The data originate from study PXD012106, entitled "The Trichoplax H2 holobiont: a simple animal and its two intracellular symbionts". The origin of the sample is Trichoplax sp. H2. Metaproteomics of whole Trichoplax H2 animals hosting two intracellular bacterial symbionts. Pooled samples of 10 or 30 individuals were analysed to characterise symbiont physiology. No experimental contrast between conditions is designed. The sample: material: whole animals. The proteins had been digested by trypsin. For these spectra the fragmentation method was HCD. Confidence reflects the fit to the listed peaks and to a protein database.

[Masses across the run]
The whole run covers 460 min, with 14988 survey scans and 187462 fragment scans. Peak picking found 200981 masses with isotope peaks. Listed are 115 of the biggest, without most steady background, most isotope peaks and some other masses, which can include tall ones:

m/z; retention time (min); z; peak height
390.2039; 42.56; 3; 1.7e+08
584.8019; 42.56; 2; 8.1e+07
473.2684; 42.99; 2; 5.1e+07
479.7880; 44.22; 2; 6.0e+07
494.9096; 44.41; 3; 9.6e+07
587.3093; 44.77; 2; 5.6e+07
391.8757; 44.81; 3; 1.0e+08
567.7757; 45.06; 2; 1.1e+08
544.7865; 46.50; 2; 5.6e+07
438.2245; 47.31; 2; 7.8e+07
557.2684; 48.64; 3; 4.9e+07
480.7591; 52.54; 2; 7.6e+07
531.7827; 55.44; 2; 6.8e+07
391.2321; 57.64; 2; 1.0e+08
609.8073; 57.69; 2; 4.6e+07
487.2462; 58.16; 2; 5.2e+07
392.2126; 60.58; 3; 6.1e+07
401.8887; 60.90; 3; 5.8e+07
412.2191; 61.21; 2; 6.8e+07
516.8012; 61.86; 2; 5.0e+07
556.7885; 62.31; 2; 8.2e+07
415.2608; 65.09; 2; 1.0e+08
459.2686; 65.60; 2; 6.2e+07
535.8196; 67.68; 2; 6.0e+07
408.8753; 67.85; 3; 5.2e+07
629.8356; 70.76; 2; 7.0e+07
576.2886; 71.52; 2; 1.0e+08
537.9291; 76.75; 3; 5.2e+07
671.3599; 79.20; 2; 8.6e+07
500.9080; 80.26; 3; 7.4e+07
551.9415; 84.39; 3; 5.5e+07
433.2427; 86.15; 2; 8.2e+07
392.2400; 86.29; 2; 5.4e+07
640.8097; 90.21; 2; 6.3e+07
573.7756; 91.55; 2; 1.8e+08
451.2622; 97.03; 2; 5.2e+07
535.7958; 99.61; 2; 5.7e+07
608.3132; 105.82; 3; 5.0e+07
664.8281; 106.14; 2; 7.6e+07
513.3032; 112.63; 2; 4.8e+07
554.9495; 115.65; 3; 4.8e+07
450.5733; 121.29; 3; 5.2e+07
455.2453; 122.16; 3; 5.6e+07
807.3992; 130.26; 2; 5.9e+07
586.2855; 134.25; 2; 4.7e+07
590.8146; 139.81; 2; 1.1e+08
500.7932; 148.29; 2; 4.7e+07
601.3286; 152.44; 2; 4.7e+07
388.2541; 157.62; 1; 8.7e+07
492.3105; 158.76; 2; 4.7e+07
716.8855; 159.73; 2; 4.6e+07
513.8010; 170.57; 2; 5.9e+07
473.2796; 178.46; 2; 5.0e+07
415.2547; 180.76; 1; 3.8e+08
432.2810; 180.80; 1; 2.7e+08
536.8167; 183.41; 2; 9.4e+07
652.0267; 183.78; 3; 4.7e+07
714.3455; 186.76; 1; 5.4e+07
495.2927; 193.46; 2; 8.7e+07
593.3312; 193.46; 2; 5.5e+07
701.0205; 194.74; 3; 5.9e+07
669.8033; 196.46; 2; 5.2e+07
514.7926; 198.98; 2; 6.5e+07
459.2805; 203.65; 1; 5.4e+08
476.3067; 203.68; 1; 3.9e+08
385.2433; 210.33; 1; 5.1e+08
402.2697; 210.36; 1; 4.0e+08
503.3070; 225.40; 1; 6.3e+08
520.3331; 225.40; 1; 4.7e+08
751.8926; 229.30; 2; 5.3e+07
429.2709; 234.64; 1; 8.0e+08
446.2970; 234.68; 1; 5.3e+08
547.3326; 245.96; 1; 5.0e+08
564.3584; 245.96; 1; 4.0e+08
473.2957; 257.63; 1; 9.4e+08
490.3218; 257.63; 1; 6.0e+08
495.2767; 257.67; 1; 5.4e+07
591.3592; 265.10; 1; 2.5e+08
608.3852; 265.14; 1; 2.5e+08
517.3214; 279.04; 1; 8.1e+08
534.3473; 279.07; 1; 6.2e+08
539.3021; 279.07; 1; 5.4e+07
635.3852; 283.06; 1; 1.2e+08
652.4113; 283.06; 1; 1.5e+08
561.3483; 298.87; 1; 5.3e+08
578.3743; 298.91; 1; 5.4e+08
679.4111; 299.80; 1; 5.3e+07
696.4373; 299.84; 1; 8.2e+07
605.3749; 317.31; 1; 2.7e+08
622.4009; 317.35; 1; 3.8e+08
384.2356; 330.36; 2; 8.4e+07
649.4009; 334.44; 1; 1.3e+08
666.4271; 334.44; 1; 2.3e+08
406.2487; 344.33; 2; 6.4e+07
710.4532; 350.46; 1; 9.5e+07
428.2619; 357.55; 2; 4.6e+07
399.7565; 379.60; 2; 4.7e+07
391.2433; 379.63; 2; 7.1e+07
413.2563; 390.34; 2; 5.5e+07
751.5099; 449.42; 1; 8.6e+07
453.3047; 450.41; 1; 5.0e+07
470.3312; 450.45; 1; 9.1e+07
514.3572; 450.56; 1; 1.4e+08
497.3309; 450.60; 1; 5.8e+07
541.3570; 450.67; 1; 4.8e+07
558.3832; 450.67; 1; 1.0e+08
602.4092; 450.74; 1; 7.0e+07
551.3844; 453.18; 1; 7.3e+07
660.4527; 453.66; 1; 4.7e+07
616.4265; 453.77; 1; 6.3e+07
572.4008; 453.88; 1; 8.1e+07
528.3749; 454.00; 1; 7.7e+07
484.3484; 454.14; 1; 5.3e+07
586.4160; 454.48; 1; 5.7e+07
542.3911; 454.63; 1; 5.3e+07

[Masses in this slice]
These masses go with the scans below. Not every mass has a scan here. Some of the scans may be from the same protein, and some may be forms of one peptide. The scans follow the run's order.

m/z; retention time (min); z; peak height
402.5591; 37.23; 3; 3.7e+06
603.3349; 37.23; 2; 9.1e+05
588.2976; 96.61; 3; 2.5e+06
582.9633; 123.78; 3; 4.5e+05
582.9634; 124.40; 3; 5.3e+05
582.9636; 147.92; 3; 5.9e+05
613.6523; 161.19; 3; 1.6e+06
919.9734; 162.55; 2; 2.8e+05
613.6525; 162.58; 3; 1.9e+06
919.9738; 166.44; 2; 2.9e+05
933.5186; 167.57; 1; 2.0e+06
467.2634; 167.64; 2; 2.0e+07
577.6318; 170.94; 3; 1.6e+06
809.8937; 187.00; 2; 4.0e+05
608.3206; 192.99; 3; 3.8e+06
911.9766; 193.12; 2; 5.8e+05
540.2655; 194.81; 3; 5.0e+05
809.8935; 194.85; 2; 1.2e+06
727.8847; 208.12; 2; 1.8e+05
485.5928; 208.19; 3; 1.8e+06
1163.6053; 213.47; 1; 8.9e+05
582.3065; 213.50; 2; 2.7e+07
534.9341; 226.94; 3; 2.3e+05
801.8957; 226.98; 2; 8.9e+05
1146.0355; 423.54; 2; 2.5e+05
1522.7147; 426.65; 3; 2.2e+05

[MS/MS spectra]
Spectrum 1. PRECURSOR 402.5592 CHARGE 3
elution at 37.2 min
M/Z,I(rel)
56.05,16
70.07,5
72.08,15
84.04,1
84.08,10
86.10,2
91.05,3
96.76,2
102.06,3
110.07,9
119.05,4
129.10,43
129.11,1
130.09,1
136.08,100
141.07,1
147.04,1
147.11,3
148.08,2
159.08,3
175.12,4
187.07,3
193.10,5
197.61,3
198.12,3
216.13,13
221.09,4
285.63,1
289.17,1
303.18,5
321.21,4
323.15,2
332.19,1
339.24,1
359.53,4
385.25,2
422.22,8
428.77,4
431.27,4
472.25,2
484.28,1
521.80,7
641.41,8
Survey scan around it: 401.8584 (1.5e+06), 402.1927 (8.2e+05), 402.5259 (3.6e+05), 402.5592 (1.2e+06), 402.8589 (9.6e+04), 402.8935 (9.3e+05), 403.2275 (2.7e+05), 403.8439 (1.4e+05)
Candidates:
1. YGESKPLKGAR, near certain
Protein: Adenosylhomocysteinase (TRIADDRAFT_63278, B3RVD8, Trichoplax adhaerens)
Peaks accounted for: 136.08 immonium Y; 216.13 int. SK; 84.08 immonium K-NH3; 641.41 y6+; 521.80 y10++; 303.18 y3+; 70.07 immonium P; 193.10 a2+; 221.09 b2+; 428.77 y8++; 175.12 y1+; 431.27 y4+; 321.21 y6++; 187.07 int. GE; 198.12 int. SK-H2O; 159.08 int. GE-CO; 102.06 immonium E; 323.15 b6-NH3++; 385.25 y7++; 86.10 immonium L/I; 472.25 b9-NH3++; 84.04 immonium E-H2O; 484.28 y9-H2O++; 129.11 immonium R; 339.24 int. KPL

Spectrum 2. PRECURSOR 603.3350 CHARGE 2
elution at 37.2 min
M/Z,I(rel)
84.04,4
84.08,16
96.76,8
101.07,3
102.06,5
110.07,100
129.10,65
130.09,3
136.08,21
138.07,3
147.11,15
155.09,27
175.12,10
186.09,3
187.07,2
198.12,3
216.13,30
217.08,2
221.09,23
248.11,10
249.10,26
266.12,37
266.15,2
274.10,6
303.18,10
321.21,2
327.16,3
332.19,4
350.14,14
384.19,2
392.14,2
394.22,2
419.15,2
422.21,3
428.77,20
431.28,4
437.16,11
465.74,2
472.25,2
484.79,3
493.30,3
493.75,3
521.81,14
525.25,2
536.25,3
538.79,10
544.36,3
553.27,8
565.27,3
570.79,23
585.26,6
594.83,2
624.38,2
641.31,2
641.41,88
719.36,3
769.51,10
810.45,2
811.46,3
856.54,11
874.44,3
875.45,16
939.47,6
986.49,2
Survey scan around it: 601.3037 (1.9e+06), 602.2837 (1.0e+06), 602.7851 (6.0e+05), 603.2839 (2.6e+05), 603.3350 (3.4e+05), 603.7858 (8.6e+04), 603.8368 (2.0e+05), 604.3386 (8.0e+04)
The same neutral mass as scan 1, in a different charge state and at about the same time. The peaks in common include that scan's b2+, y1+, y3+, y4+, y6+, y6++, y8++ and y10++.
Candidates:
1. YGESKPLKGAR, near certain
Protein: Adenosylhomocysteinase (TRIADDRAFT_63278, B3RVD8, Trichoplax adhaerens)
Peaks accounted for: 641.41 y6+; 221.09 b2+; 136.08 immonium Y; 428.77 y8++; 84.08 immonium K-NH3; 350.14 b3+; 521.81 y10++; 856.54 y8+; 437.16 b4+; 175.12 y1+; 303.18 y3+; 769.51 y7+; 274.10 int. GES; 102.06 immonium E; 84.04 immonium E-H2O; 431.28 y4+; 484.79 y9-NH3++; 544.36 y5+; 565.27 b5+; 493.30 y9++; 624.38 y6-NH3+; 594.83 p-NH3++; 321.21 y6++; 472.25 b9-NH3++; 419.15 b4-H2O+

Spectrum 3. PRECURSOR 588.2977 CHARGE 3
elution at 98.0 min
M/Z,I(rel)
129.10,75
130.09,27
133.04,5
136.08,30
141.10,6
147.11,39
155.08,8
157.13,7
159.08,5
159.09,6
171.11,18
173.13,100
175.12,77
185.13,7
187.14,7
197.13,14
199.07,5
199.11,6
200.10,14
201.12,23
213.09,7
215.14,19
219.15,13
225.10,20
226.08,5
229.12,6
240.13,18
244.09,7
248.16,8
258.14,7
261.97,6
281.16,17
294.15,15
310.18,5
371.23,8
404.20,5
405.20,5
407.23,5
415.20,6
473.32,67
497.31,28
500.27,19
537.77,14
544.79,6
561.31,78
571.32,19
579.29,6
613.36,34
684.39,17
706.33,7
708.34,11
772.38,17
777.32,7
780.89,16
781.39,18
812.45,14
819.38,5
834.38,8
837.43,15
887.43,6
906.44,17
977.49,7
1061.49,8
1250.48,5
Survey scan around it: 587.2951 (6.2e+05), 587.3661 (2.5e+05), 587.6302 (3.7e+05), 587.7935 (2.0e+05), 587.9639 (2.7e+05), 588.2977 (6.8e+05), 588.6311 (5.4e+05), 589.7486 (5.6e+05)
Candidates:
1. KEIEIAQNEM[+15.9949]PGLM[+15.9949]K, near certain
Protein: Adenosylhomocysteinase (TRIADDRAFT_63278, B3RVD8, Trichoplax adhaerens)
Peaks accounted for: 561.31 y5+; 129.10 y1-H2O+; 147.11 y1+; 613.36 b5+; 497.31 y5-CH4SO+; 130.09 y1-NH3+; 500.27 b4+; 240.13 b2-H2O+; 684.39 b6+; 281.16 y5++; 294.15 y2+; 812.45 b7+; 708.34 y6+; 1061.49 y9-H2O+; 371.23 b3+; 258.14 b2+; 415.20 int. M[+15.9949]PGL; 887.43 y8-CH4SO+; 819.38 y7-H2O+; 407.23 y3+

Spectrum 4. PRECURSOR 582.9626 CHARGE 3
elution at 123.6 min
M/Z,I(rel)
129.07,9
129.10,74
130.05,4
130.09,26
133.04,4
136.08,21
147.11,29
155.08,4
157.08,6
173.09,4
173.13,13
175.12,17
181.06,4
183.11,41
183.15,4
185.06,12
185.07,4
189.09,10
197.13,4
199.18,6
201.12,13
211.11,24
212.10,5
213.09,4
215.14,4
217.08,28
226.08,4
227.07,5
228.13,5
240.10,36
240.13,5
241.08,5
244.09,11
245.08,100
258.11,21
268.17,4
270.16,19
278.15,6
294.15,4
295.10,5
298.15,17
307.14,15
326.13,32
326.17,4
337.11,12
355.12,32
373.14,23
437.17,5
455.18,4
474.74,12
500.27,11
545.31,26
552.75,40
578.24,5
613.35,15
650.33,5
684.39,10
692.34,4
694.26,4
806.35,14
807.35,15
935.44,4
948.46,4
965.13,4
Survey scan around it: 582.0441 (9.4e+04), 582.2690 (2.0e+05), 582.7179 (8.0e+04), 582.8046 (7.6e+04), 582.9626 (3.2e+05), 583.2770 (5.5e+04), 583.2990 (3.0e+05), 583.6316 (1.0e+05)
Compared with scan 3, the neutral mass is about 16.01 Da lighter. The peaks in common include that scan's b4+, b5+, b6+ and y1+. Moved by the same mass: that scan's y5+ to 545.31, y6+ to 692.34.
Candidates:
1. KEIEIAQNEM[+15.9949]PGLMK, near certain
Protein: Adenosylhomocysteinase (TRIADDRAFT_63278, B3RVD8, Trichoplax adhaerens)
Peaks accounted for: 129.10 y1-H2O+; 147.11 y1+; 130.09 y1-NH3+; 545.31 y5+; 613.35 b5+; 500.27 b4+; 684.39 b6+; 278.15 y2+; 240.13 b2-H2O+; 692.34 y6+; 935.44 y8+

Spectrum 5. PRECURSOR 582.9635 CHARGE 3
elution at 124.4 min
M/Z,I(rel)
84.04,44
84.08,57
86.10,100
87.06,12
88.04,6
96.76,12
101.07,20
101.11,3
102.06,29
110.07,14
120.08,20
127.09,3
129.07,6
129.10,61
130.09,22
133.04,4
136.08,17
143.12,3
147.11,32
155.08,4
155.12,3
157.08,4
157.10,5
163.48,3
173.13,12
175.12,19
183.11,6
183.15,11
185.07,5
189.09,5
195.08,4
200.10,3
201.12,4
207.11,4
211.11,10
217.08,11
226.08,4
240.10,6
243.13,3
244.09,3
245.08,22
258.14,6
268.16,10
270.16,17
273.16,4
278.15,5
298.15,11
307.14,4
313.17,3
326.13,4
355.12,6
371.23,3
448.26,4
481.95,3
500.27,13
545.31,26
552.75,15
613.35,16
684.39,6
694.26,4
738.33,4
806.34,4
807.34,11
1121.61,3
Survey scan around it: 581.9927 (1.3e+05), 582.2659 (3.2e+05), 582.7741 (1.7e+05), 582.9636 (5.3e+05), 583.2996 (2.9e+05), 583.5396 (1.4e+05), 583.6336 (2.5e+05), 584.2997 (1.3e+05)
The same precursor as scan 4. The peaks in common include scan 4's b4+, b5+, b6+, y1+, y2+ and y5+.
Candidates:
1. KEIEIAQNEM[+15.9949]PGLMK, near certain
Protein: Adenosylhomocysteinase (TRIADDRAFT_63278, B3RVD8, Trichoplax adhaerens)
Peaks accounted for: 86.10 immonium L/I; 129.10 y1-H2O+; 84.08 immonium K-NH3; 84.04 immonium E-H2O; 147.11 y1+; 102.06 immonium E; 545.31 y5+; 130.09 y1-NH3+; 101.07 immonium Q; 613.35 b5+; 500.27 b4+; 87.06 immonium N; 268.16 int. PGL; 684.39 b6+; 258.14 b2+; 278.15 y2+; 448.26 y4+; 273.16 y5++; 371.23 b3+; 101.11 a1+

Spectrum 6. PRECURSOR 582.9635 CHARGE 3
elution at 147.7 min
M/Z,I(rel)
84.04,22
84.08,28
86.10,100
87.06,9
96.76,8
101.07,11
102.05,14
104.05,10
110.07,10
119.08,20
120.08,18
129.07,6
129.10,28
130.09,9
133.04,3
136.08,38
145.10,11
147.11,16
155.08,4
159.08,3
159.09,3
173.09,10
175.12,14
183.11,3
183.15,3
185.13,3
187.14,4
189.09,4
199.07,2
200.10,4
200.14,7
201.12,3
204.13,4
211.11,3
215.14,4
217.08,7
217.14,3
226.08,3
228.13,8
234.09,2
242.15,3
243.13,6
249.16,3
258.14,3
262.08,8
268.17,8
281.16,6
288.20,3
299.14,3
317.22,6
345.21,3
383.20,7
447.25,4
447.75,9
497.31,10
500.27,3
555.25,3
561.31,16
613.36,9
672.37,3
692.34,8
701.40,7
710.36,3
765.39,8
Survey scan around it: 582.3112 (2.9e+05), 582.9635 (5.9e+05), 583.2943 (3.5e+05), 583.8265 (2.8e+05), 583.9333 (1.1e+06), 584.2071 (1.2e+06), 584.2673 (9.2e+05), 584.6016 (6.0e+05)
The same precursor as scan 5, but 23 min later. A modification may sit on another residue here, which would move the fragments between the two sites. Recurring here: scan 5's b2+, b4+, b5+ and y1+.
Candidates:
1. KEIEIAQNEMPGLM[+15.9949]K, very likely
Protein: Adenosylhomocysteinase (TRIADDRAFT_63278, B3RVD8, Trichoplax adhaerens)
Peaks accounted for: 86.10 immonium L/I; 84.08 immonium K-NH3; 129.10 y1-H2O+; 84.04 immonium E-H2O; 147.11 y1+; 561.31 y5+; 102.05 immonium E; 101.07 immonium Q; 497.31 y5-CH4SO+; 104.05 immonium M; 613.36 b5+; 87.06 immonium N; 130.09 y1-NH3+; 268.17 int. PGL; 692.34 y6+; 281.16 y5++; 258.14 b2+; 249.16 y5-CH4SO++; 500.27 b4+

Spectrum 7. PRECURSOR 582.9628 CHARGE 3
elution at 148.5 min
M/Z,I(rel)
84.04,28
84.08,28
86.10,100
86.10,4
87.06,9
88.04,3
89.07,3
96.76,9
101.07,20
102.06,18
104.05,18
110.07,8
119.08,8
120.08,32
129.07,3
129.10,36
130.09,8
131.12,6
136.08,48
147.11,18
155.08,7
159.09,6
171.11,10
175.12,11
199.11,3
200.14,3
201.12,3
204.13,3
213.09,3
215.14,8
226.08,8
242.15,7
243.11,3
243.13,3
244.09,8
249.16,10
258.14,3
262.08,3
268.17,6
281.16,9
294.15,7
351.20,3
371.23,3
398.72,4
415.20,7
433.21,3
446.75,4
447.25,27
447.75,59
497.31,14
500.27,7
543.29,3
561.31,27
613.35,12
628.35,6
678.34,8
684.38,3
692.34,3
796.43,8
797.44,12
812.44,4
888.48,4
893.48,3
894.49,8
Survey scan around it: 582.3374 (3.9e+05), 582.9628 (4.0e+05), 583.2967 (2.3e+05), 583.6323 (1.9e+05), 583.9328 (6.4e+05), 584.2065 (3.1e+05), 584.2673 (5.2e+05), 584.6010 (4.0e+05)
Same precursor as scan 4, but 25 min later. A modification may sit on another residue here, which would move the fragments between the two sites. Shared peaks include that scan's b4+, b5+, b6+, y1+ and y6+.
Candidates:
1. KEIEIAQNEMPGLM[+15.9949]K, near certain
Protein: Adenosylhomocysteinase (TRIADDRAFT_63278, B3RVD8, Trichoplax adhaerens)
Peaks accounted for: 86.10 immonium L/I; 129.10 y1-H2O+; 84.08 immonium K-NH3; 84.04 immonium E-H2O; 561.31 y5+; 101.07 immonium Q; 104.05 immonium M; 147.11 y1+; 102.06 immonium E; 497.31 y5-CH4SO+; 613.35 b5+; 249.16 y5-CH4SO++; 87.06 immonium N; 281.16 y5++; 130.09 y1-NH3+; 500.27 b4+; 415.20 int. PGLM[+15.9949]; 294.15 y2+; 628.35 y6-CH4SO+; 268.17 int. PGL; 812.44 b7+; 692.34 y6+; 684.38 b6+; 258.14 b2+; 371.23 b3+

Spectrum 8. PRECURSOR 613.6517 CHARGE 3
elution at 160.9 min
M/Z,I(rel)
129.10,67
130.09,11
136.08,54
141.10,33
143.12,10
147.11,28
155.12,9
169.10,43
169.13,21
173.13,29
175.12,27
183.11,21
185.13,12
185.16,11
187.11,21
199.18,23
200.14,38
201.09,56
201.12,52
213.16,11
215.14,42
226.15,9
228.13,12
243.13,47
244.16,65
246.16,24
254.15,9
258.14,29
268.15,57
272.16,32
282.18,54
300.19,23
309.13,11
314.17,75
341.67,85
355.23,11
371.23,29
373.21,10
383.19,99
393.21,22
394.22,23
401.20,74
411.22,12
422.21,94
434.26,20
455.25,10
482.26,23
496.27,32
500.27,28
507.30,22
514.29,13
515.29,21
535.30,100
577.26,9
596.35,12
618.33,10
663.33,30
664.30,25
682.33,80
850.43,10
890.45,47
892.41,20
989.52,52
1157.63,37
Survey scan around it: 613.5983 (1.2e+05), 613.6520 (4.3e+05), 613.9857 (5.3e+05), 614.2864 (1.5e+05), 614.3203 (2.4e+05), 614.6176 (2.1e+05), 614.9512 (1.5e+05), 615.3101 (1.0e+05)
Candidates:
1. HGNLLM[+15.9949]PAVNINDSVTK, near certain
Protein: Adenosylhomocysteinase (TRIADDRAFT_63278, B3RVD8, Trichoplax adhaerens)
Peaks accounted for: 535.30 b5+; 422.21 b4+; 341.67 b6++; 682.33 b6+; 129.10 y1-H2O+; 268.15 b5++; 989.52 y9+; 890.45 y8+; 1157.63 y11+; 663.33 y6+; 147.11 y1+; 394.22 a4+; 507.30 a5+; 434.26 y4+; 130.09 y1-NH3+; 309.13 b3+; 618.33 b6-CH4SO+; 850.43 b8+

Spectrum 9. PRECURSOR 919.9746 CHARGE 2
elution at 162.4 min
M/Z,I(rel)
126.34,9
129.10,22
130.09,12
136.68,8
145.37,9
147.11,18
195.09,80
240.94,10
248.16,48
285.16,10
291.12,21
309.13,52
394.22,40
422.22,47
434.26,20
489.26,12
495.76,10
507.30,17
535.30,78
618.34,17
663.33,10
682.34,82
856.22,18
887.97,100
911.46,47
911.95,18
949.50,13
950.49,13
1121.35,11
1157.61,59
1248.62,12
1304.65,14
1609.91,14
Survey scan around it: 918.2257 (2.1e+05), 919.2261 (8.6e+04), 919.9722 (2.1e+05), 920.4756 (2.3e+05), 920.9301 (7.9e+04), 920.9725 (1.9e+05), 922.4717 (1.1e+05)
Same neutral mass as scan 8, at another charge, but 2 min later. Recurring here: that scan's b3+, b4+, b5+, b6+, y1+, y4+, y6+ and y11+.
Candidates:
1. HGNLLM[+15.9949]PAVNINDSVTK, near certain
Protein: Adenosylhomocysteinase (TRIADDRAFT_63278, B3RVD8, Trichoplax adhaerens)
Peaks accounted for: 887.97 p-CH4SO++; 682.34 b6+; 195.09 b2+; 535.30 b5+; 1157.61 y11+; 309.13 b3+; 248.16 y2+; 422.22 b4+; 911.46 p-NH3++; 394.22 a4+; 129.10 y1-H2O+; 291.12 b3-H2O+; 434.26 y4+; 147.11 y1+; 618.34 b6-CH4SO+; 507.30 a5+; 1304.65 y12+; 949.50 b9+; 130.09 y1-NH3+; 663.33 y6+

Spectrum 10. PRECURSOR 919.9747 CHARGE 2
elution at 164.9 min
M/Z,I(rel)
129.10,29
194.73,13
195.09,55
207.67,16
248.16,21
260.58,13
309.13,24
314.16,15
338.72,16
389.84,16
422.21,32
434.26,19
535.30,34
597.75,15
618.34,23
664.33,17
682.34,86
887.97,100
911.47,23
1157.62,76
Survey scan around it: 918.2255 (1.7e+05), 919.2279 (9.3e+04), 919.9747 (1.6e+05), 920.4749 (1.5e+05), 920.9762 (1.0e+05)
Same precursor as scan 9, but 2 min later. The peaks in common include that scan's b2+, b3+, b4+, b5+, b6+, y2+, y4+ and y11+.
Candidates:
1. HGNLLM[+15.9949]PAVNINDSVTK, very likely
Protein: Adenosylhomocysteinase (TRIADDRAFT_63278, B3RVD8, Trichoplax adhaerens)
Peaks accounted for: 887.97 p-CH4SO++; 682.34 b6+; 1157.62 y11+; 195.09 b2+; 535.30 b5+; 422.21 b4+; 129.10 y1-H2O+; 309.13 b3+; 911.47 p-NH3++; 618.34 b6-CH4SO+; 248.16 y2+; 434.26 y4+; 664.33 b6-H2O+

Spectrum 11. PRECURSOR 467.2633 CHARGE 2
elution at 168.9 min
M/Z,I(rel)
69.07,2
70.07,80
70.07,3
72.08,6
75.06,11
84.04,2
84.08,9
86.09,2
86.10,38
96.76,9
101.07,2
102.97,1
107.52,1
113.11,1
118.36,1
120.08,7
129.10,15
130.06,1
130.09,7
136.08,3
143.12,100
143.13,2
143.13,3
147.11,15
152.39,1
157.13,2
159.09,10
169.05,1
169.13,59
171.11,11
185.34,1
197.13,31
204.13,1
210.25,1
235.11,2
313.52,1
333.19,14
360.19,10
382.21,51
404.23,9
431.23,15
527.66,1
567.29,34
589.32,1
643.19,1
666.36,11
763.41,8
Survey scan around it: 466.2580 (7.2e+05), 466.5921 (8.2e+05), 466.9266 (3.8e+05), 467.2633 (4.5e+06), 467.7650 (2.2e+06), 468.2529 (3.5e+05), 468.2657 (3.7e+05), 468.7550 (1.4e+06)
Candidates:
1. GIPVYAWK, near certain
Protein: Adenosylhomocysteinase (TRIADDRAFT_63278, B3RVD8, Trichoplax adhaerens)
Peaks accounted for: 143.12 a2+; 70.07 immonium P; 169.13 int. PV-CO; 382.21 y6++; 86.10 immonium L/I; 567.29 y4+; 197.13 int. PV; 129.10 y1-H2O+; 147.11 y1+; 431.23 int. PVYA; 333.19 y2+; 171.11 b2+; 666.36 y5+; 360.19 int. PVY; 159.09 immonium W; 84.08 immonium K-NH3; 404.23 y3+; 763.41 y6+; 130.09 y1-NH3+; 72.08 immonium V; 136.08 immonium Y; 235.11 int. YA

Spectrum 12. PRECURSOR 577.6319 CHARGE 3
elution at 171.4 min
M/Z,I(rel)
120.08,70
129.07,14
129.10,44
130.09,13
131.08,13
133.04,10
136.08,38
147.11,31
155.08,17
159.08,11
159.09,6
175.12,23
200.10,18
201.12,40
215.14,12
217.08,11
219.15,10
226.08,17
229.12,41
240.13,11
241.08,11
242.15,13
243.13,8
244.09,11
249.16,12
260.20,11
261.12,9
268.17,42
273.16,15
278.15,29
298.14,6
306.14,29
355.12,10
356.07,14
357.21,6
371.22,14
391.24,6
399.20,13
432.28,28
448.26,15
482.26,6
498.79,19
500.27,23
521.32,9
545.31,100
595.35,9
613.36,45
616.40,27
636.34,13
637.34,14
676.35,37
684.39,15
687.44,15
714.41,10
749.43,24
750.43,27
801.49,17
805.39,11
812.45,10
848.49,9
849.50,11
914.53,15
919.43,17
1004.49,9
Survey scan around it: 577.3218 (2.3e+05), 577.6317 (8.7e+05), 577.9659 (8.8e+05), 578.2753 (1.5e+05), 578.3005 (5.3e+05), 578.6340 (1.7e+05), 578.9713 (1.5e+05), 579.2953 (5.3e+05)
Relative to scan 4, this peptide measures about 15.99 Da lighter. Shared peaks include scan 4's b4+, b5+, b6+, y1+, y2+ and y5+. Shifted by that mass: scan 4's y6+ to 676.35, y8+ to 919.43.
Candidates:
1. KEIEIAQNEMPGLMK, near certain
Protein: Adenosylhomocysteinase (TRIADDRAFT_63278, B3RVD8, Trichoplax adhaerens)
Peaks accounted for: 545.31 y5+; 613.36 b5+; 129.10 y1-H2O+; 268.17 int. PGL; 676.35 y6+; 147.11 y1+; 278.15 y2+; 500.27 b4+; 919.43 y8+; 684.39 b6+; 273.16 y5++; 448.26 y4+; 399.20 int. MPGL; 130.09 y1-NH3+; 805.39 y7+; 240.13 b2-H2O+; 812.45 b7+; 595.35 b5-H2O+; 261.12 y2-NH3+; 482.26 b4-H2O+; 391.24 y3+
Probable second peptide in the scan: SAFVLDAFKR/2 at m/z 577.32, with 159.08 b2+; 175.12 y1+; 306.14 b3+; 521.32 y4+; 636.34 y5+; 749.43 y6+

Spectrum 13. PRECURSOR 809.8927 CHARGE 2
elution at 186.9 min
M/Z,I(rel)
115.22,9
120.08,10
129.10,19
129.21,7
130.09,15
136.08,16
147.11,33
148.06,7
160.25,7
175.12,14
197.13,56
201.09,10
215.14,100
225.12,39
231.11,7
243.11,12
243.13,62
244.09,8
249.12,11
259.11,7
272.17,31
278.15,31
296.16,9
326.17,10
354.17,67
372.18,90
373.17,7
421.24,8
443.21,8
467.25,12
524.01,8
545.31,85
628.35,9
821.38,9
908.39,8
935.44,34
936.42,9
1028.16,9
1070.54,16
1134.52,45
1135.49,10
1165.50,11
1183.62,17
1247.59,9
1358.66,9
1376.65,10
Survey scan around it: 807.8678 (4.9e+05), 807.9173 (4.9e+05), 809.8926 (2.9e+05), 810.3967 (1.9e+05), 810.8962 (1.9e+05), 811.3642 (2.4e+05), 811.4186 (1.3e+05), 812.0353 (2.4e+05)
Against scan 4, the neutral mass is about 128.10 Da lighter. The peaks in common include that scan's y1+, y2+, y5+ and y8+. Moved by the same mass: that scan's b4+ to 372.18 (b3+ here).
Candidates:
1. EIEIAQNEM[+15.9949]PGLMK, near certain
Protein: Adenosylhomocysteinase (TRIADDRAFT_63278, B3RVD8, Trichoplax adhaerens)
Peaks accounted for: 215.14 a2+; 372.18 b3+; 545.31 y5+; 354.17 b3-H2O+; 243.13 b2+; 1134.52 y10+; 225.12 b2-H2O+; 935.44 y8+; 147.11 y1+; 278.15 y2+; 129.10 y1-H2O+; 1183.62 y11-CH4SO+; 130.09 y1-NH3+; 243.11 int. QN; 467.25 b4-H2O+; 1376.65 y12+; 628.35 y6-CH4SO+; 821.38 y7+

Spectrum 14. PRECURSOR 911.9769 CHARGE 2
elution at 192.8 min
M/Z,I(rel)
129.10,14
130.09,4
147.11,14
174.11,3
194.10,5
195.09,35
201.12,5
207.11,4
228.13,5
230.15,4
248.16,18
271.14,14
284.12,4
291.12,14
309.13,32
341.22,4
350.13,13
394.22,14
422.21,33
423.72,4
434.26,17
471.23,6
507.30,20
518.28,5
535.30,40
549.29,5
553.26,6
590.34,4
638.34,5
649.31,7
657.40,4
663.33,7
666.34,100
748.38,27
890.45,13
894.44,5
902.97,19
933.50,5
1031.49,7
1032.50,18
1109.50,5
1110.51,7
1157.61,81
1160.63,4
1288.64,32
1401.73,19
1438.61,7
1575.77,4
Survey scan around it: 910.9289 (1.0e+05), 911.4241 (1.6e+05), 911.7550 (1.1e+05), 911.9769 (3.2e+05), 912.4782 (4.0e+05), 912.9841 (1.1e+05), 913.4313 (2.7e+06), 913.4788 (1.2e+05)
Compared with scan 8, this peptide measures about 15.99 Da lighter. The peaks in common include scan 8's b3+, b4+, b5+, y1+, y4+, y6+, y8+ and y11+. Shifted by that mass: scan 8's b6+ to 666.34.
Candidates:
1. HGNLLMPAVNINDSVTK, near certain
Protein: Adenosylhomocysteinase (TRIADDRAFT_63278, B3RVD8, Trichoplax adhaerens)
Peaks accounted for: 666.34 b6+; 1157.61 y11+; 535.30 b5+; 195.09 b2+; 422.21 b4+; 309.13 b3+; 1288.64 y12+; 507.30 a5+; 902.97 p-H2O++; 1401.73 y13+; 248.16 y2+; 434.26 y4+; 291.12 b3-H2O+; 129.10 y1-H2O+; 394.22 a4+; 147.11 y1+; 890.45 y8+; 663.33 y6+; 649.31 b6-NH3+; 549.29 y5+; 201.12 int. VT; 933.50 b9+; 518.28 b5-NH3+; 228.13 int. NL; 1575.77 b15+; 1160.63 b11+; 230.15 y2-H2O+; 341.22 int. NLL; 130.09 y1-NH3+

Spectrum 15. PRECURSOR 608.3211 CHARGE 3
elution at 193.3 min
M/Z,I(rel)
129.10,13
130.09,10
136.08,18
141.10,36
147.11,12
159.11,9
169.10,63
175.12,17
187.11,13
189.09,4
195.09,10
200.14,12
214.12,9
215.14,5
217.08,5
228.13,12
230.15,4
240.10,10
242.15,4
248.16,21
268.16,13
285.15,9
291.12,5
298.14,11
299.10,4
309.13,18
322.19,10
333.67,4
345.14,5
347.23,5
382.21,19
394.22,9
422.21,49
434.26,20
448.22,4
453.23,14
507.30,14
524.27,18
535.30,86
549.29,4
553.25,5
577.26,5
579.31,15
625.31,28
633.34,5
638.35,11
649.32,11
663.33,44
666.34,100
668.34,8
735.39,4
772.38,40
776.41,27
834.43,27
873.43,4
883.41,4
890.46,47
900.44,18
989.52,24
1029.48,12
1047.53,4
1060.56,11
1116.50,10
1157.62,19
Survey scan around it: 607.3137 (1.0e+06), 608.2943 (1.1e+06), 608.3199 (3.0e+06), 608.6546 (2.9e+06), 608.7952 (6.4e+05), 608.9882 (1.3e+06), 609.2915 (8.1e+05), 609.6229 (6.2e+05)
The same neutral mass as scan 14, at another charge. The peaks in common include scan 14's b6+, y1+, y2+, y4+, y5+, y6+, y8+ and y11+.
Candidates:
1. HGNLLMPAVNINDSVTK, near certain
Protein: Adenosylhomocysteinase (TRIADDRAFT_63278, B3RVD8, Trichoplax adhaerens)
Peaks accounted for: 666.34 b6+; 535.30 b5+; 169.10 int. PA; 422.21 b4+; 890.46 y8+; 663.33 y6+; 141.10 int. PA-CO; 776.41 y7+; 834.43 b8+; 989.52 y9+; 248.16 y2+; 434.26 y4+; 382.21 int. PAVN; 1157.62 y11+; 309.13 b3+; 524.27 b10++; 579.31 y11++; 507.30 a5+; 268.16 int. PAV; 129.10 y1-H2O+; 228.13 int. NL; 200.14 int. NL-CO; 147.11 y1+; 1060.56 y10+; 638.35 a6+; 649.32 b6-NH3+; 130.09 y1-NH3+; 195.09 b2+; 394.22 a4+; 214.12 int. VN; 285.15 int. GNL; 291.12 b3-H2O+; 347.23 y3+; 873.43 y8-NH3+; 333.67 b6++; 1047.53 b10+; 230.15 y2-H2O+; 549.29 y5+
Probable second peptide in the scan: VSEQFTAMFR/2 at m/z 608.29, with 175.12 y1+; 187.11 b2+; 322.19 y2+; 453.23 y3+; 625.31 y5+; 772.38 y6+; 900.44 y7+; 1029.48 y8+; 1116.50 y9+

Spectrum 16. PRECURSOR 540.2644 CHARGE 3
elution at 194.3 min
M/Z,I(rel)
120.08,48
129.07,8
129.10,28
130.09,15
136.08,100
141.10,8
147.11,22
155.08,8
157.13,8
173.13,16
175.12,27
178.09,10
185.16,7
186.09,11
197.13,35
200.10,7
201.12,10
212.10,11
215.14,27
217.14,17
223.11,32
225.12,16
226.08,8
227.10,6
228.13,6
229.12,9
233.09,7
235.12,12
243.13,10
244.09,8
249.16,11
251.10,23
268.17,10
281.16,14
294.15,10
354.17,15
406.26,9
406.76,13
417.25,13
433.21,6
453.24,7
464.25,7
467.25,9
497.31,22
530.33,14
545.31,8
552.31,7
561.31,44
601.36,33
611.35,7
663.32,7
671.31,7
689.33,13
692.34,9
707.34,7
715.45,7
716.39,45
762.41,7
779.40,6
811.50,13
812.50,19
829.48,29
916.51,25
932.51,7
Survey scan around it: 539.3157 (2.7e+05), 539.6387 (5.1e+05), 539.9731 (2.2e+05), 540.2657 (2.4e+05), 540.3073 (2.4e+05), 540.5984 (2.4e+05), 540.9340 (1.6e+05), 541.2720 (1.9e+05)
Compared with scan 7, this peptide measures about 128.10 Da lighter. The peaks in common include that scan's y1+, y2+, y5+, y5++ and y6+. Moved by the same mass: that scan's b3+ to 243.13 (b2+ here).
Candidates:
1. EIEIAQNEMPGLM[+15.9949]K, very likely
Protein: Adenosylhomocysteinase (TRIADDRAFT_63278, B3RVD8, Trichoplax adhaerens)
Peaks accounted for: 561.31 y5+; 129.10 y1-H2O+; 215.14 a2+; 497.31 y5-CH4SO+; 147.11 y1+; 225.12 b2-H2O+; 130.09 y1-NH3+; 354.17 b3-H2O+; 281.16 y5++; 249.16 y5-CH4SO++; 294.15 y2+; 243.13 b2+; 692.34 y6+; 467.25 b4-H2O+; 464.25 y4+

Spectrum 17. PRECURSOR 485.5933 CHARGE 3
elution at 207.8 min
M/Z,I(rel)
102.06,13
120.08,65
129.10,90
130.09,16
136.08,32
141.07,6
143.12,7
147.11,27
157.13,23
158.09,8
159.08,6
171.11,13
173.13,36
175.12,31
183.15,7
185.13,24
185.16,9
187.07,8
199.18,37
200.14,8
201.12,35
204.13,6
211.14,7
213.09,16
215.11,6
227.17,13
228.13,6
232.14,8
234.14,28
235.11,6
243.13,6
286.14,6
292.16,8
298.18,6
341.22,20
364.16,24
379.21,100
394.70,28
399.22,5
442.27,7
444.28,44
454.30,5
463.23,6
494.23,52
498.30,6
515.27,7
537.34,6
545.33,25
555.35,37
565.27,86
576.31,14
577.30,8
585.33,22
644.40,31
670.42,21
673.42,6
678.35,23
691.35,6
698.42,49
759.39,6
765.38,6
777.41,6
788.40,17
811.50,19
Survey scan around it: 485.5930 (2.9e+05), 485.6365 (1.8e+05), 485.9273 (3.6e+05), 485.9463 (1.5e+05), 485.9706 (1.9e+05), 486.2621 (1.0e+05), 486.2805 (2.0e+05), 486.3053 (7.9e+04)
Candidates:
1. YKVADISLADFGR, near certain
Protein: Adenosylhomocysteinase (TRIADDRAFT_63278, B3RVD8, Trichoplax adhaerens)
Peaks accounted for: 379.21 y3+; 565.27 y5+; 120.08 immonium F; 494.23 y4+; 136.08 immonium Y; 175.12 y1+; 678.35 y6+; 158.09 y1-NH3+; 232.14 y2+; 577.30 b5+; 292.16 b2+; 215.11 y2-NH3+; 765.38 y7+; 777.41 b7+; 759.39 b7-H2O+; 286.14 int. VAD; 399.22 int. VADI
Probable second peptide in the scan: IRVESLLVTPISK/3 at m/z 485.64, with 147.11 y1+; 234.14 y2+; 444.28 y4+; 498.30 b4+; 545.33 y5+; 585.33 b5+; 644.40 y6+; 698.42 b6+; 811.50 b7+

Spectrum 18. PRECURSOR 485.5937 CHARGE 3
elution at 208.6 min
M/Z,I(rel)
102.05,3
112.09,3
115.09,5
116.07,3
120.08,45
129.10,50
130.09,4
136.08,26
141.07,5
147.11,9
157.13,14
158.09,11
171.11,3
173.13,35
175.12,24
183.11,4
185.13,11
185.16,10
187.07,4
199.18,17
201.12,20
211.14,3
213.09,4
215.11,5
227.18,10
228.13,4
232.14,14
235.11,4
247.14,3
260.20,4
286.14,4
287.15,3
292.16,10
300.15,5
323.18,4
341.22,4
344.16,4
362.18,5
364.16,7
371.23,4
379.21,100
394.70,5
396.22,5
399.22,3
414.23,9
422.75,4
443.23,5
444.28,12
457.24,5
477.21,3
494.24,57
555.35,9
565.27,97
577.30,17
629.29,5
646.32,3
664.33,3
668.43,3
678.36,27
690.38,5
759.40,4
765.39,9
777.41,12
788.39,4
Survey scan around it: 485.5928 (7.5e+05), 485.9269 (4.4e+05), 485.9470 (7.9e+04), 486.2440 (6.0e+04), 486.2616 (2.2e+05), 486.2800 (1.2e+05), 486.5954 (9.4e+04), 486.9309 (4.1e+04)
The same precursor as scan 17. The peaks in common include that scan's b7+, y1+, y2+, y3+, y4+, y5+, y6+ and y7+.
Candidates:
1. YKVADISLADFGR, near certain
Protein: Adenosylhomocysteinase (TRIADDRAFT_63278, B3RVD8, Trichoplax adhaerens)
Peaks accounted for: 379.21 y3+; 565.27 y5+; 494.24 y4+; 120.08 immonium F; 173.13 int. IS-CO; 678.36 y6+; 136.08 immonium Y; 175.12 y1+; 201.12 int. IS; 577.30 b5+; 157.13 int. LA-CO; 232.14 y2+; 777.41 b7+; 158.09 y1-NH3+; 185.13 int. LA; 292.16 b2+; 414.23 int. KVAD; 765.39 y7+; 690.38 b6+; 300.15 int. ADI; 215.11 y2-NH3+; 362.18 y3-NH3+; 759.40 b7-H2O+; 183.11 int. IS-H2O; 187.07 int. AD; 286.14 int. VAD; 399.22 int. VADI; 477.21 y4-NH3+; 171.11 int. VA; 112.09 immonium R-NH3

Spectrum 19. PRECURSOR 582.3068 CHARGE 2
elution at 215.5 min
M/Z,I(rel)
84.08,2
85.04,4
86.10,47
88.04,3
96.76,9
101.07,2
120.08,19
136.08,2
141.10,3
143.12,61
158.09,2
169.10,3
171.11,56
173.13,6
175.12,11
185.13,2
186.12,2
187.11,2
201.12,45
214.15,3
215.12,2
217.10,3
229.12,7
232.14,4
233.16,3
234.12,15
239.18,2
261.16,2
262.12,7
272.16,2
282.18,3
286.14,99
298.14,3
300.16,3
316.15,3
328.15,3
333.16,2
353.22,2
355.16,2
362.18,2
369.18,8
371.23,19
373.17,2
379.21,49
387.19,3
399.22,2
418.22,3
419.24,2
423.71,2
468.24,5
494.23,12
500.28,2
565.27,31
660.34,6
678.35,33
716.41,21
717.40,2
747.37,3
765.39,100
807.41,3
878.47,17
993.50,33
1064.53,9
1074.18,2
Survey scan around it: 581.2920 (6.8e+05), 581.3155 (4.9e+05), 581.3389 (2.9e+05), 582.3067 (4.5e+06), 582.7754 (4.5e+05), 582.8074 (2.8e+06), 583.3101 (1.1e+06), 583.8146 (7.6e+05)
Against scan 17, the neutral mass is about 291.16 Da lighter. Shared peaks include scan 17's y1+, y2+, y3+, y4+, y5+, y6+ and y7+. Moved by the same mass: scan 17's b5+ to 286.14 (b3+ here).
Candidates:
1. VADISLADFGR, near certain
Protein: Adenosylhomocysteinase (TRIADDRAFT_63278, B3RVD8, Trichoplax adhaerens)
Peaks accounted for: 765.39 y7+; 286.14 b3+; 143.12 a2+; 171.11 b2+; 379.21 y3+; 86.10 immonium L/I; 201.12 int. IS; 678.35 y6+; 993.50 y9+; 565.27 y5+; 120.08 immonium F; 371.23 a4+; 878.47 y8+; 494.23 y4+; 175.12 y1+; 1064.53 y10+; 229.12 int. DI; 660.34 y6-H2O+; 173.13 int. IS-CO; 468.24 b5-H2O+; 232.14 y2+; 387.19 int. ADIS; 298.14 int. DIS-H2O; 747.37 y7-H2O+; 300.16 int. ADI; 316.15 int. DIS; 88.04 immonium D; 362.18 y3-NH3+; 158.09 y1-NH3+; 399.22 b4+; 185.13 int. LA; 215.12 y2-NH3+; 272.16 int. SLA

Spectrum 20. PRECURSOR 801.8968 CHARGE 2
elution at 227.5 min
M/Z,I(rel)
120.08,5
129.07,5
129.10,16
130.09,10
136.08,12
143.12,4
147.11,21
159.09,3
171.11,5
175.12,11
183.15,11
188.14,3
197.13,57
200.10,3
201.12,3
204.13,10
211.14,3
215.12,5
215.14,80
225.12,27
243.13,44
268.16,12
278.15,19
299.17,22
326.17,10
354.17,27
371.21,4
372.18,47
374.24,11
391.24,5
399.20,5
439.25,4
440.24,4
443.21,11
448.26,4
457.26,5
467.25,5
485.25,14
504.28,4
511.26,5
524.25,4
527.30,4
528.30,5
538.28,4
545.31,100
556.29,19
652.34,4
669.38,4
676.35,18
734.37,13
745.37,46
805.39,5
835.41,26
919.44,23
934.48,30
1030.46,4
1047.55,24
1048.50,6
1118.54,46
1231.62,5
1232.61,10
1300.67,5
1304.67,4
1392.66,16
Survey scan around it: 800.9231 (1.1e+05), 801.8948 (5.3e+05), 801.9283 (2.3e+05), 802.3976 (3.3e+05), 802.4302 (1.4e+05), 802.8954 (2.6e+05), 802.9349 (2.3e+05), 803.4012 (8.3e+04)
Relative to scan 13, the neutral mass is about 15.99 Da lighter. The peaks in common include that scan's b2+, b3+, y1+, y2+ and y5+. Moved by the same mass: that scan's y7+ to 805.39, y8+ to 919.44, y10+ to 1118.54.
Candidates:
1. EIEIAQNEMPGLMK, near certain
Protein: Adenosylhomocysteinase (TRIADDRAFT_63278, B3RVD8, Trichoplax adhaerens)
Peaks accounted for: 545.31 y5+; 215.14 a2+; 372.18 b3+; 1118.54 y10+; 243.13 b2+; 354.17 b3-H2O+; 225.12 b2-H2O+; 919.44 y8+; 147.11 y1+; 278.15 y2+; 556.29 b5+; 676.35 y6+; 129.10 y1-H2O+; 485.25 b4+; 268.16 int. PGL; 130.09 y1-NH3+; 467.25 b4-H2O+; 1231.62 y11+; 399.20 int. MPGL; 457.26 a4+; 391.24 y3+; 805.39 y7+; 448.26 y4+; 538.28 b5-H2O+; 1030.46 y9-NH3+; 524.25 y9++; 200.10 int. AQ
Probable second peptide in the scan: LGQWAIVTGSTDGIGK/2 at m/z 801.93, with 171.11 b2+; 204.13 y2+; 299.17 b3+; 374.24 y4+; 734.37 y8+; 835.41 y9+; 934.48 y10+; 1304.67 y13+

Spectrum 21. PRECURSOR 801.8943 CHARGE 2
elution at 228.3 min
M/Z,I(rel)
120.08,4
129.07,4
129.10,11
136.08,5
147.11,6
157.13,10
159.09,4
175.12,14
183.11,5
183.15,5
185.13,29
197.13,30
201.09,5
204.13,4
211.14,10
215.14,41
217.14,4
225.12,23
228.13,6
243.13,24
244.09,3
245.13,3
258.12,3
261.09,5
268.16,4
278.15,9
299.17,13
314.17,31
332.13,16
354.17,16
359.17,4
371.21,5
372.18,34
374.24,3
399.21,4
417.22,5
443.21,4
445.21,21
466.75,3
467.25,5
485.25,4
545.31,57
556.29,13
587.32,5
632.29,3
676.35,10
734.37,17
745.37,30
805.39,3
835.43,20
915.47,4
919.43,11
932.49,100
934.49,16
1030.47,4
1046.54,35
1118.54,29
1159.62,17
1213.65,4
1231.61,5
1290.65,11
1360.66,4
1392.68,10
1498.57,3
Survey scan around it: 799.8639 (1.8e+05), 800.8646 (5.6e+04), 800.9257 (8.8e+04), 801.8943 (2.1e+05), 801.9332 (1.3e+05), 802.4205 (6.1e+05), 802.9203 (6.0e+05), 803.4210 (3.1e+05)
Same precursor as scan 20. Recurring here: that scan's y1+, y2+, y5+, y6+, y7+, y8+, y10+ and y11+.
Candidates:
1. EIEIAQNEMPGLMK, near certain
Protein: Adenosylhomocysteinase (TRIADDRAFT_63278, B3RVD8, Trichoplax adhaerens)
Peaks accounted for: 545.31 y5+; 215.14 a2+; 372.18 b3+; 1118.54 y10+; 243.13 b2+; 225.12 b2-H2O+; 354.17 b3-H2O+; 556.29 b5+; 129.10 y1-H2O+; 919.43 y8+; 676.35 y6+; 278.15 y2+; 147.11 y1+; 467.25 b4-H2O+; 1231.61 y11+; 399.21 int. MPGL; 1360.66 y12+; 1030.47 y9-NH3+; 268.16 int. PGL; 805.39 y7+
Probable second peptide in the scan: IAEMLNPTFNANLR/2 at m/z 802.42, with 175.12 y1+; 185.13 b2+; 314.17 b3+; 445.21 b4+; 587.32 y5+; 932.49 y8+; 1046.54 y9+; 1159.62 y10+; 1290.65 y11+

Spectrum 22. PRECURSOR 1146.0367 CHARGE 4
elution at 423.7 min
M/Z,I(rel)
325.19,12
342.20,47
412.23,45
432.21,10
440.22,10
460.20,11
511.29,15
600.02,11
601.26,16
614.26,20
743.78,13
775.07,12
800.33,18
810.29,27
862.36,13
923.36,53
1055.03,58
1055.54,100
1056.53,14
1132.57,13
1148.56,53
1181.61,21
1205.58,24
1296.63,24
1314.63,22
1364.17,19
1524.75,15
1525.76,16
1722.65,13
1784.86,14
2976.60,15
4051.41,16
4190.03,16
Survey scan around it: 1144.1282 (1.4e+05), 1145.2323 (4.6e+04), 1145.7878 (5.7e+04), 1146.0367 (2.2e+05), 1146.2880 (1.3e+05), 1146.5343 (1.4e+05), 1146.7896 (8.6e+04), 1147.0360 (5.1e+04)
Candidates:
1. GETDDEYIWC[+57.0215]IEQTLVFAN[+0.9840]GEPLNM[+15.9949]ILDDGGDLTNLVHQK as its M+1 isotope, very likely
Protein: Adenosylhomocysteinase (TRIADDRAFT_63278, B3RVD8, Trichoplax adhaerens)
Peaks accounted for: 1055.54 y19++ 13C; 1055.03 y19++; 923.36 b8+; 342.20 int. ILD; 412.23 y3+; 810.29 b7+; 1296.63 y12+; 1205.58 y22++; 1314.63 y24++; 1181.61 y11+; 1364.17 y25++; 1525.76 y14+ 13C; 511.29 y4+; 1524.75 y14+; 1784.86 y16+; 1722.65 b14-H2O+; 325.19 int. PLN; 460.20 int. IWC[+57.0215]

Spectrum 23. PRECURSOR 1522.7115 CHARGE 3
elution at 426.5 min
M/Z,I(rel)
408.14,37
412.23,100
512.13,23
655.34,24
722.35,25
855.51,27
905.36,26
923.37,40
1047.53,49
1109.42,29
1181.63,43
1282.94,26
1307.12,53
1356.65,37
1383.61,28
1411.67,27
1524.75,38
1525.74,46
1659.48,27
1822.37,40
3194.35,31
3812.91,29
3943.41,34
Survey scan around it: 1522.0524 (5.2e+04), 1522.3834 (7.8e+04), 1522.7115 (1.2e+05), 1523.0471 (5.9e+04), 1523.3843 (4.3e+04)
Candidates:
1. GETDDEYIWC[+57.0215]IEQTLVFANGEPLN[+0.9840]MILDDGGDLTNLVHQK as its M+2 isotope, toss-up
2. GETDDEYIWC[+57.0215]IEQTLVFAN[+0.9840]GEPLNMILDDGGDLTNLVHQK as its M+2 isotope, long shot
Protein: Adenosylhomocysteinase (TRIADDRAFT_63278, B3RVD8, Trichoplax adhaerens), if the peptide is right
Peaks accounted for (best match): 412.23 y3+; 1047.53 y19++; 1181.63 y11+; 923.37 b8+; 1524.75 y14+; 408.14 int. DEY; 1109.42 b9+; 1411.67 y13+; 905.36 b8-H2O+

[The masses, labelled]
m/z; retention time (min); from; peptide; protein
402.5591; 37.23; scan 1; YGESKPLKGAR; Adenosylhomocysteinase (B3RVD8)
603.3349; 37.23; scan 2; YGESKPLKGAR; Adenosylhomocysteinase (B3RVD8)
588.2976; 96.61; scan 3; KEIEIAQNEM[+15.9949]PGLM[+15.9949]K; Adenosylhomocysteinase (B3RVD8)
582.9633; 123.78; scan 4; KEIEIAQNEM[+15.9949]PGLMK; Adenosylhomocysteinase (B3RVD8)
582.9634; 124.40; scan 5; KEIEIAQNEM[+15.9949]PGLMK; Adenosylhomocysteinase (B3RVD8)
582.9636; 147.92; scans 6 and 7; KEIEIAQNEMPGLM[+15.9949]K; Adenosylhomocysteinase (B3RVD8)
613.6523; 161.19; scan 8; HGNLLM[+15.9949]PAVNINDSVTK; Adenosylhomocysteinase (B3RVD8)
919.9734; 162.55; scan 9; HGNLLM[+15.9949]PAVNINDSVTK; Adenosylhomocysteinase (B3RVD8)
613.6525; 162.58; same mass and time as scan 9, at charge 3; HGNLLM[+15.9949]PAVNINDSVTK; Adenosylhomocysteinase (B3RVD8)
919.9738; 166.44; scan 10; HGNLLM[+15.9949]PAVNINDSVTK; Adenosylhomocysteinase (B3RVD8)
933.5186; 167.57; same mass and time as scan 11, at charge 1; GIPVYAWK; Adenosylhomocysteinase (B3RVD8)
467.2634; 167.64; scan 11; GIPVYAWK; Adenosylhomocysteinase (B3RVD8)
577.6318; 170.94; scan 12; KEIEIAQNEMPGLMK; Adenosylhomocysteinase (B3RVD8)
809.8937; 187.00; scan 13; EIEIAQNEM[+15.9949]PGLMK; Adenosylhomocysteinase (B3RVD8)
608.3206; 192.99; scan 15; HGNLLMPAVNINDSVTK; Adenosylhomocysteinase (B3RVD8)
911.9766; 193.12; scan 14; HGNLLMPAVNINDSVTK; Adenosylhomocysteinase (B3RVD8)
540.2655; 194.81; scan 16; EIEIAQNEMPGLM[+15.9949]K; Adenosylhomocysteinase (B3RVD8)
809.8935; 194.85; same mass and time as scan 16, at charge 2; EIEIAQNEMPGLM[+15.9949]K; Adenosylhomocysteinase (B3RVD8)
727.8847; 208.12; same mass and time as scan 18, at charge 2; YKVADISLADFGR; Adenosylhomocysteinase (B3RVD8)
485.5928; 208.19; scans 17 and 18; YKVADISLADFGR; Adenosylhomocysteinase (B3RVD8)
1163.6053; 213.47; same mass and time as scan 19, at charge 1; VADISLADFGR; Adenosylhomocysteinase (B3RVD8)
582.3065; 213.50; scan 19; VADISLADFGR; Adenosylhomocysteinase (B3RVD8)
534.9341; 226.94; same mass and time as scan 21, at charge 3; EIEIAQNEMPGLMK; Adenosylhomocysteinase (B3RVD8)
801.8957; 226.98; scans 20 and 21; EIEIAQNEMPGLMK; Adenosylhomocysteinase (B3RVD8)
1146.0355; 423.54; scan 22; GETDDEYIWC[+57.0215]IEQTLVFAN[+0.9840]GEPLNM[+15.9949]ILDDGGDLTNLVHQK as its M+1 isotope; Adenosylhomocysteinase (B3RVD8)
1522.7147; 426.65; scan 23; GETDDEYIWC[+57.0215]IEQTLVFANGEPLN[+0.9840]MILDDGGDLTNLVHQK as its M+2 isotope (uncertain); Adenosylhomocysteinase (B3RVD8), if the peptide is right

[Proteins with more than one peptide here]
- Scans 1, 2, 3, 4, 5, 6, 7, 8, 9, 10, 11, 12, 13, 14, 15, 16, 17, 18, 19, 20, 21 and 22: 8 peptides of Adenosylhomocysteinase (TRIADDRAFT_63278, B3RVD8, Trichoplax adhaerens). These scans cover residues 7-34, 39-49, 96-143 and 171-187 of its 433 residues. Scan 23 may belong here too.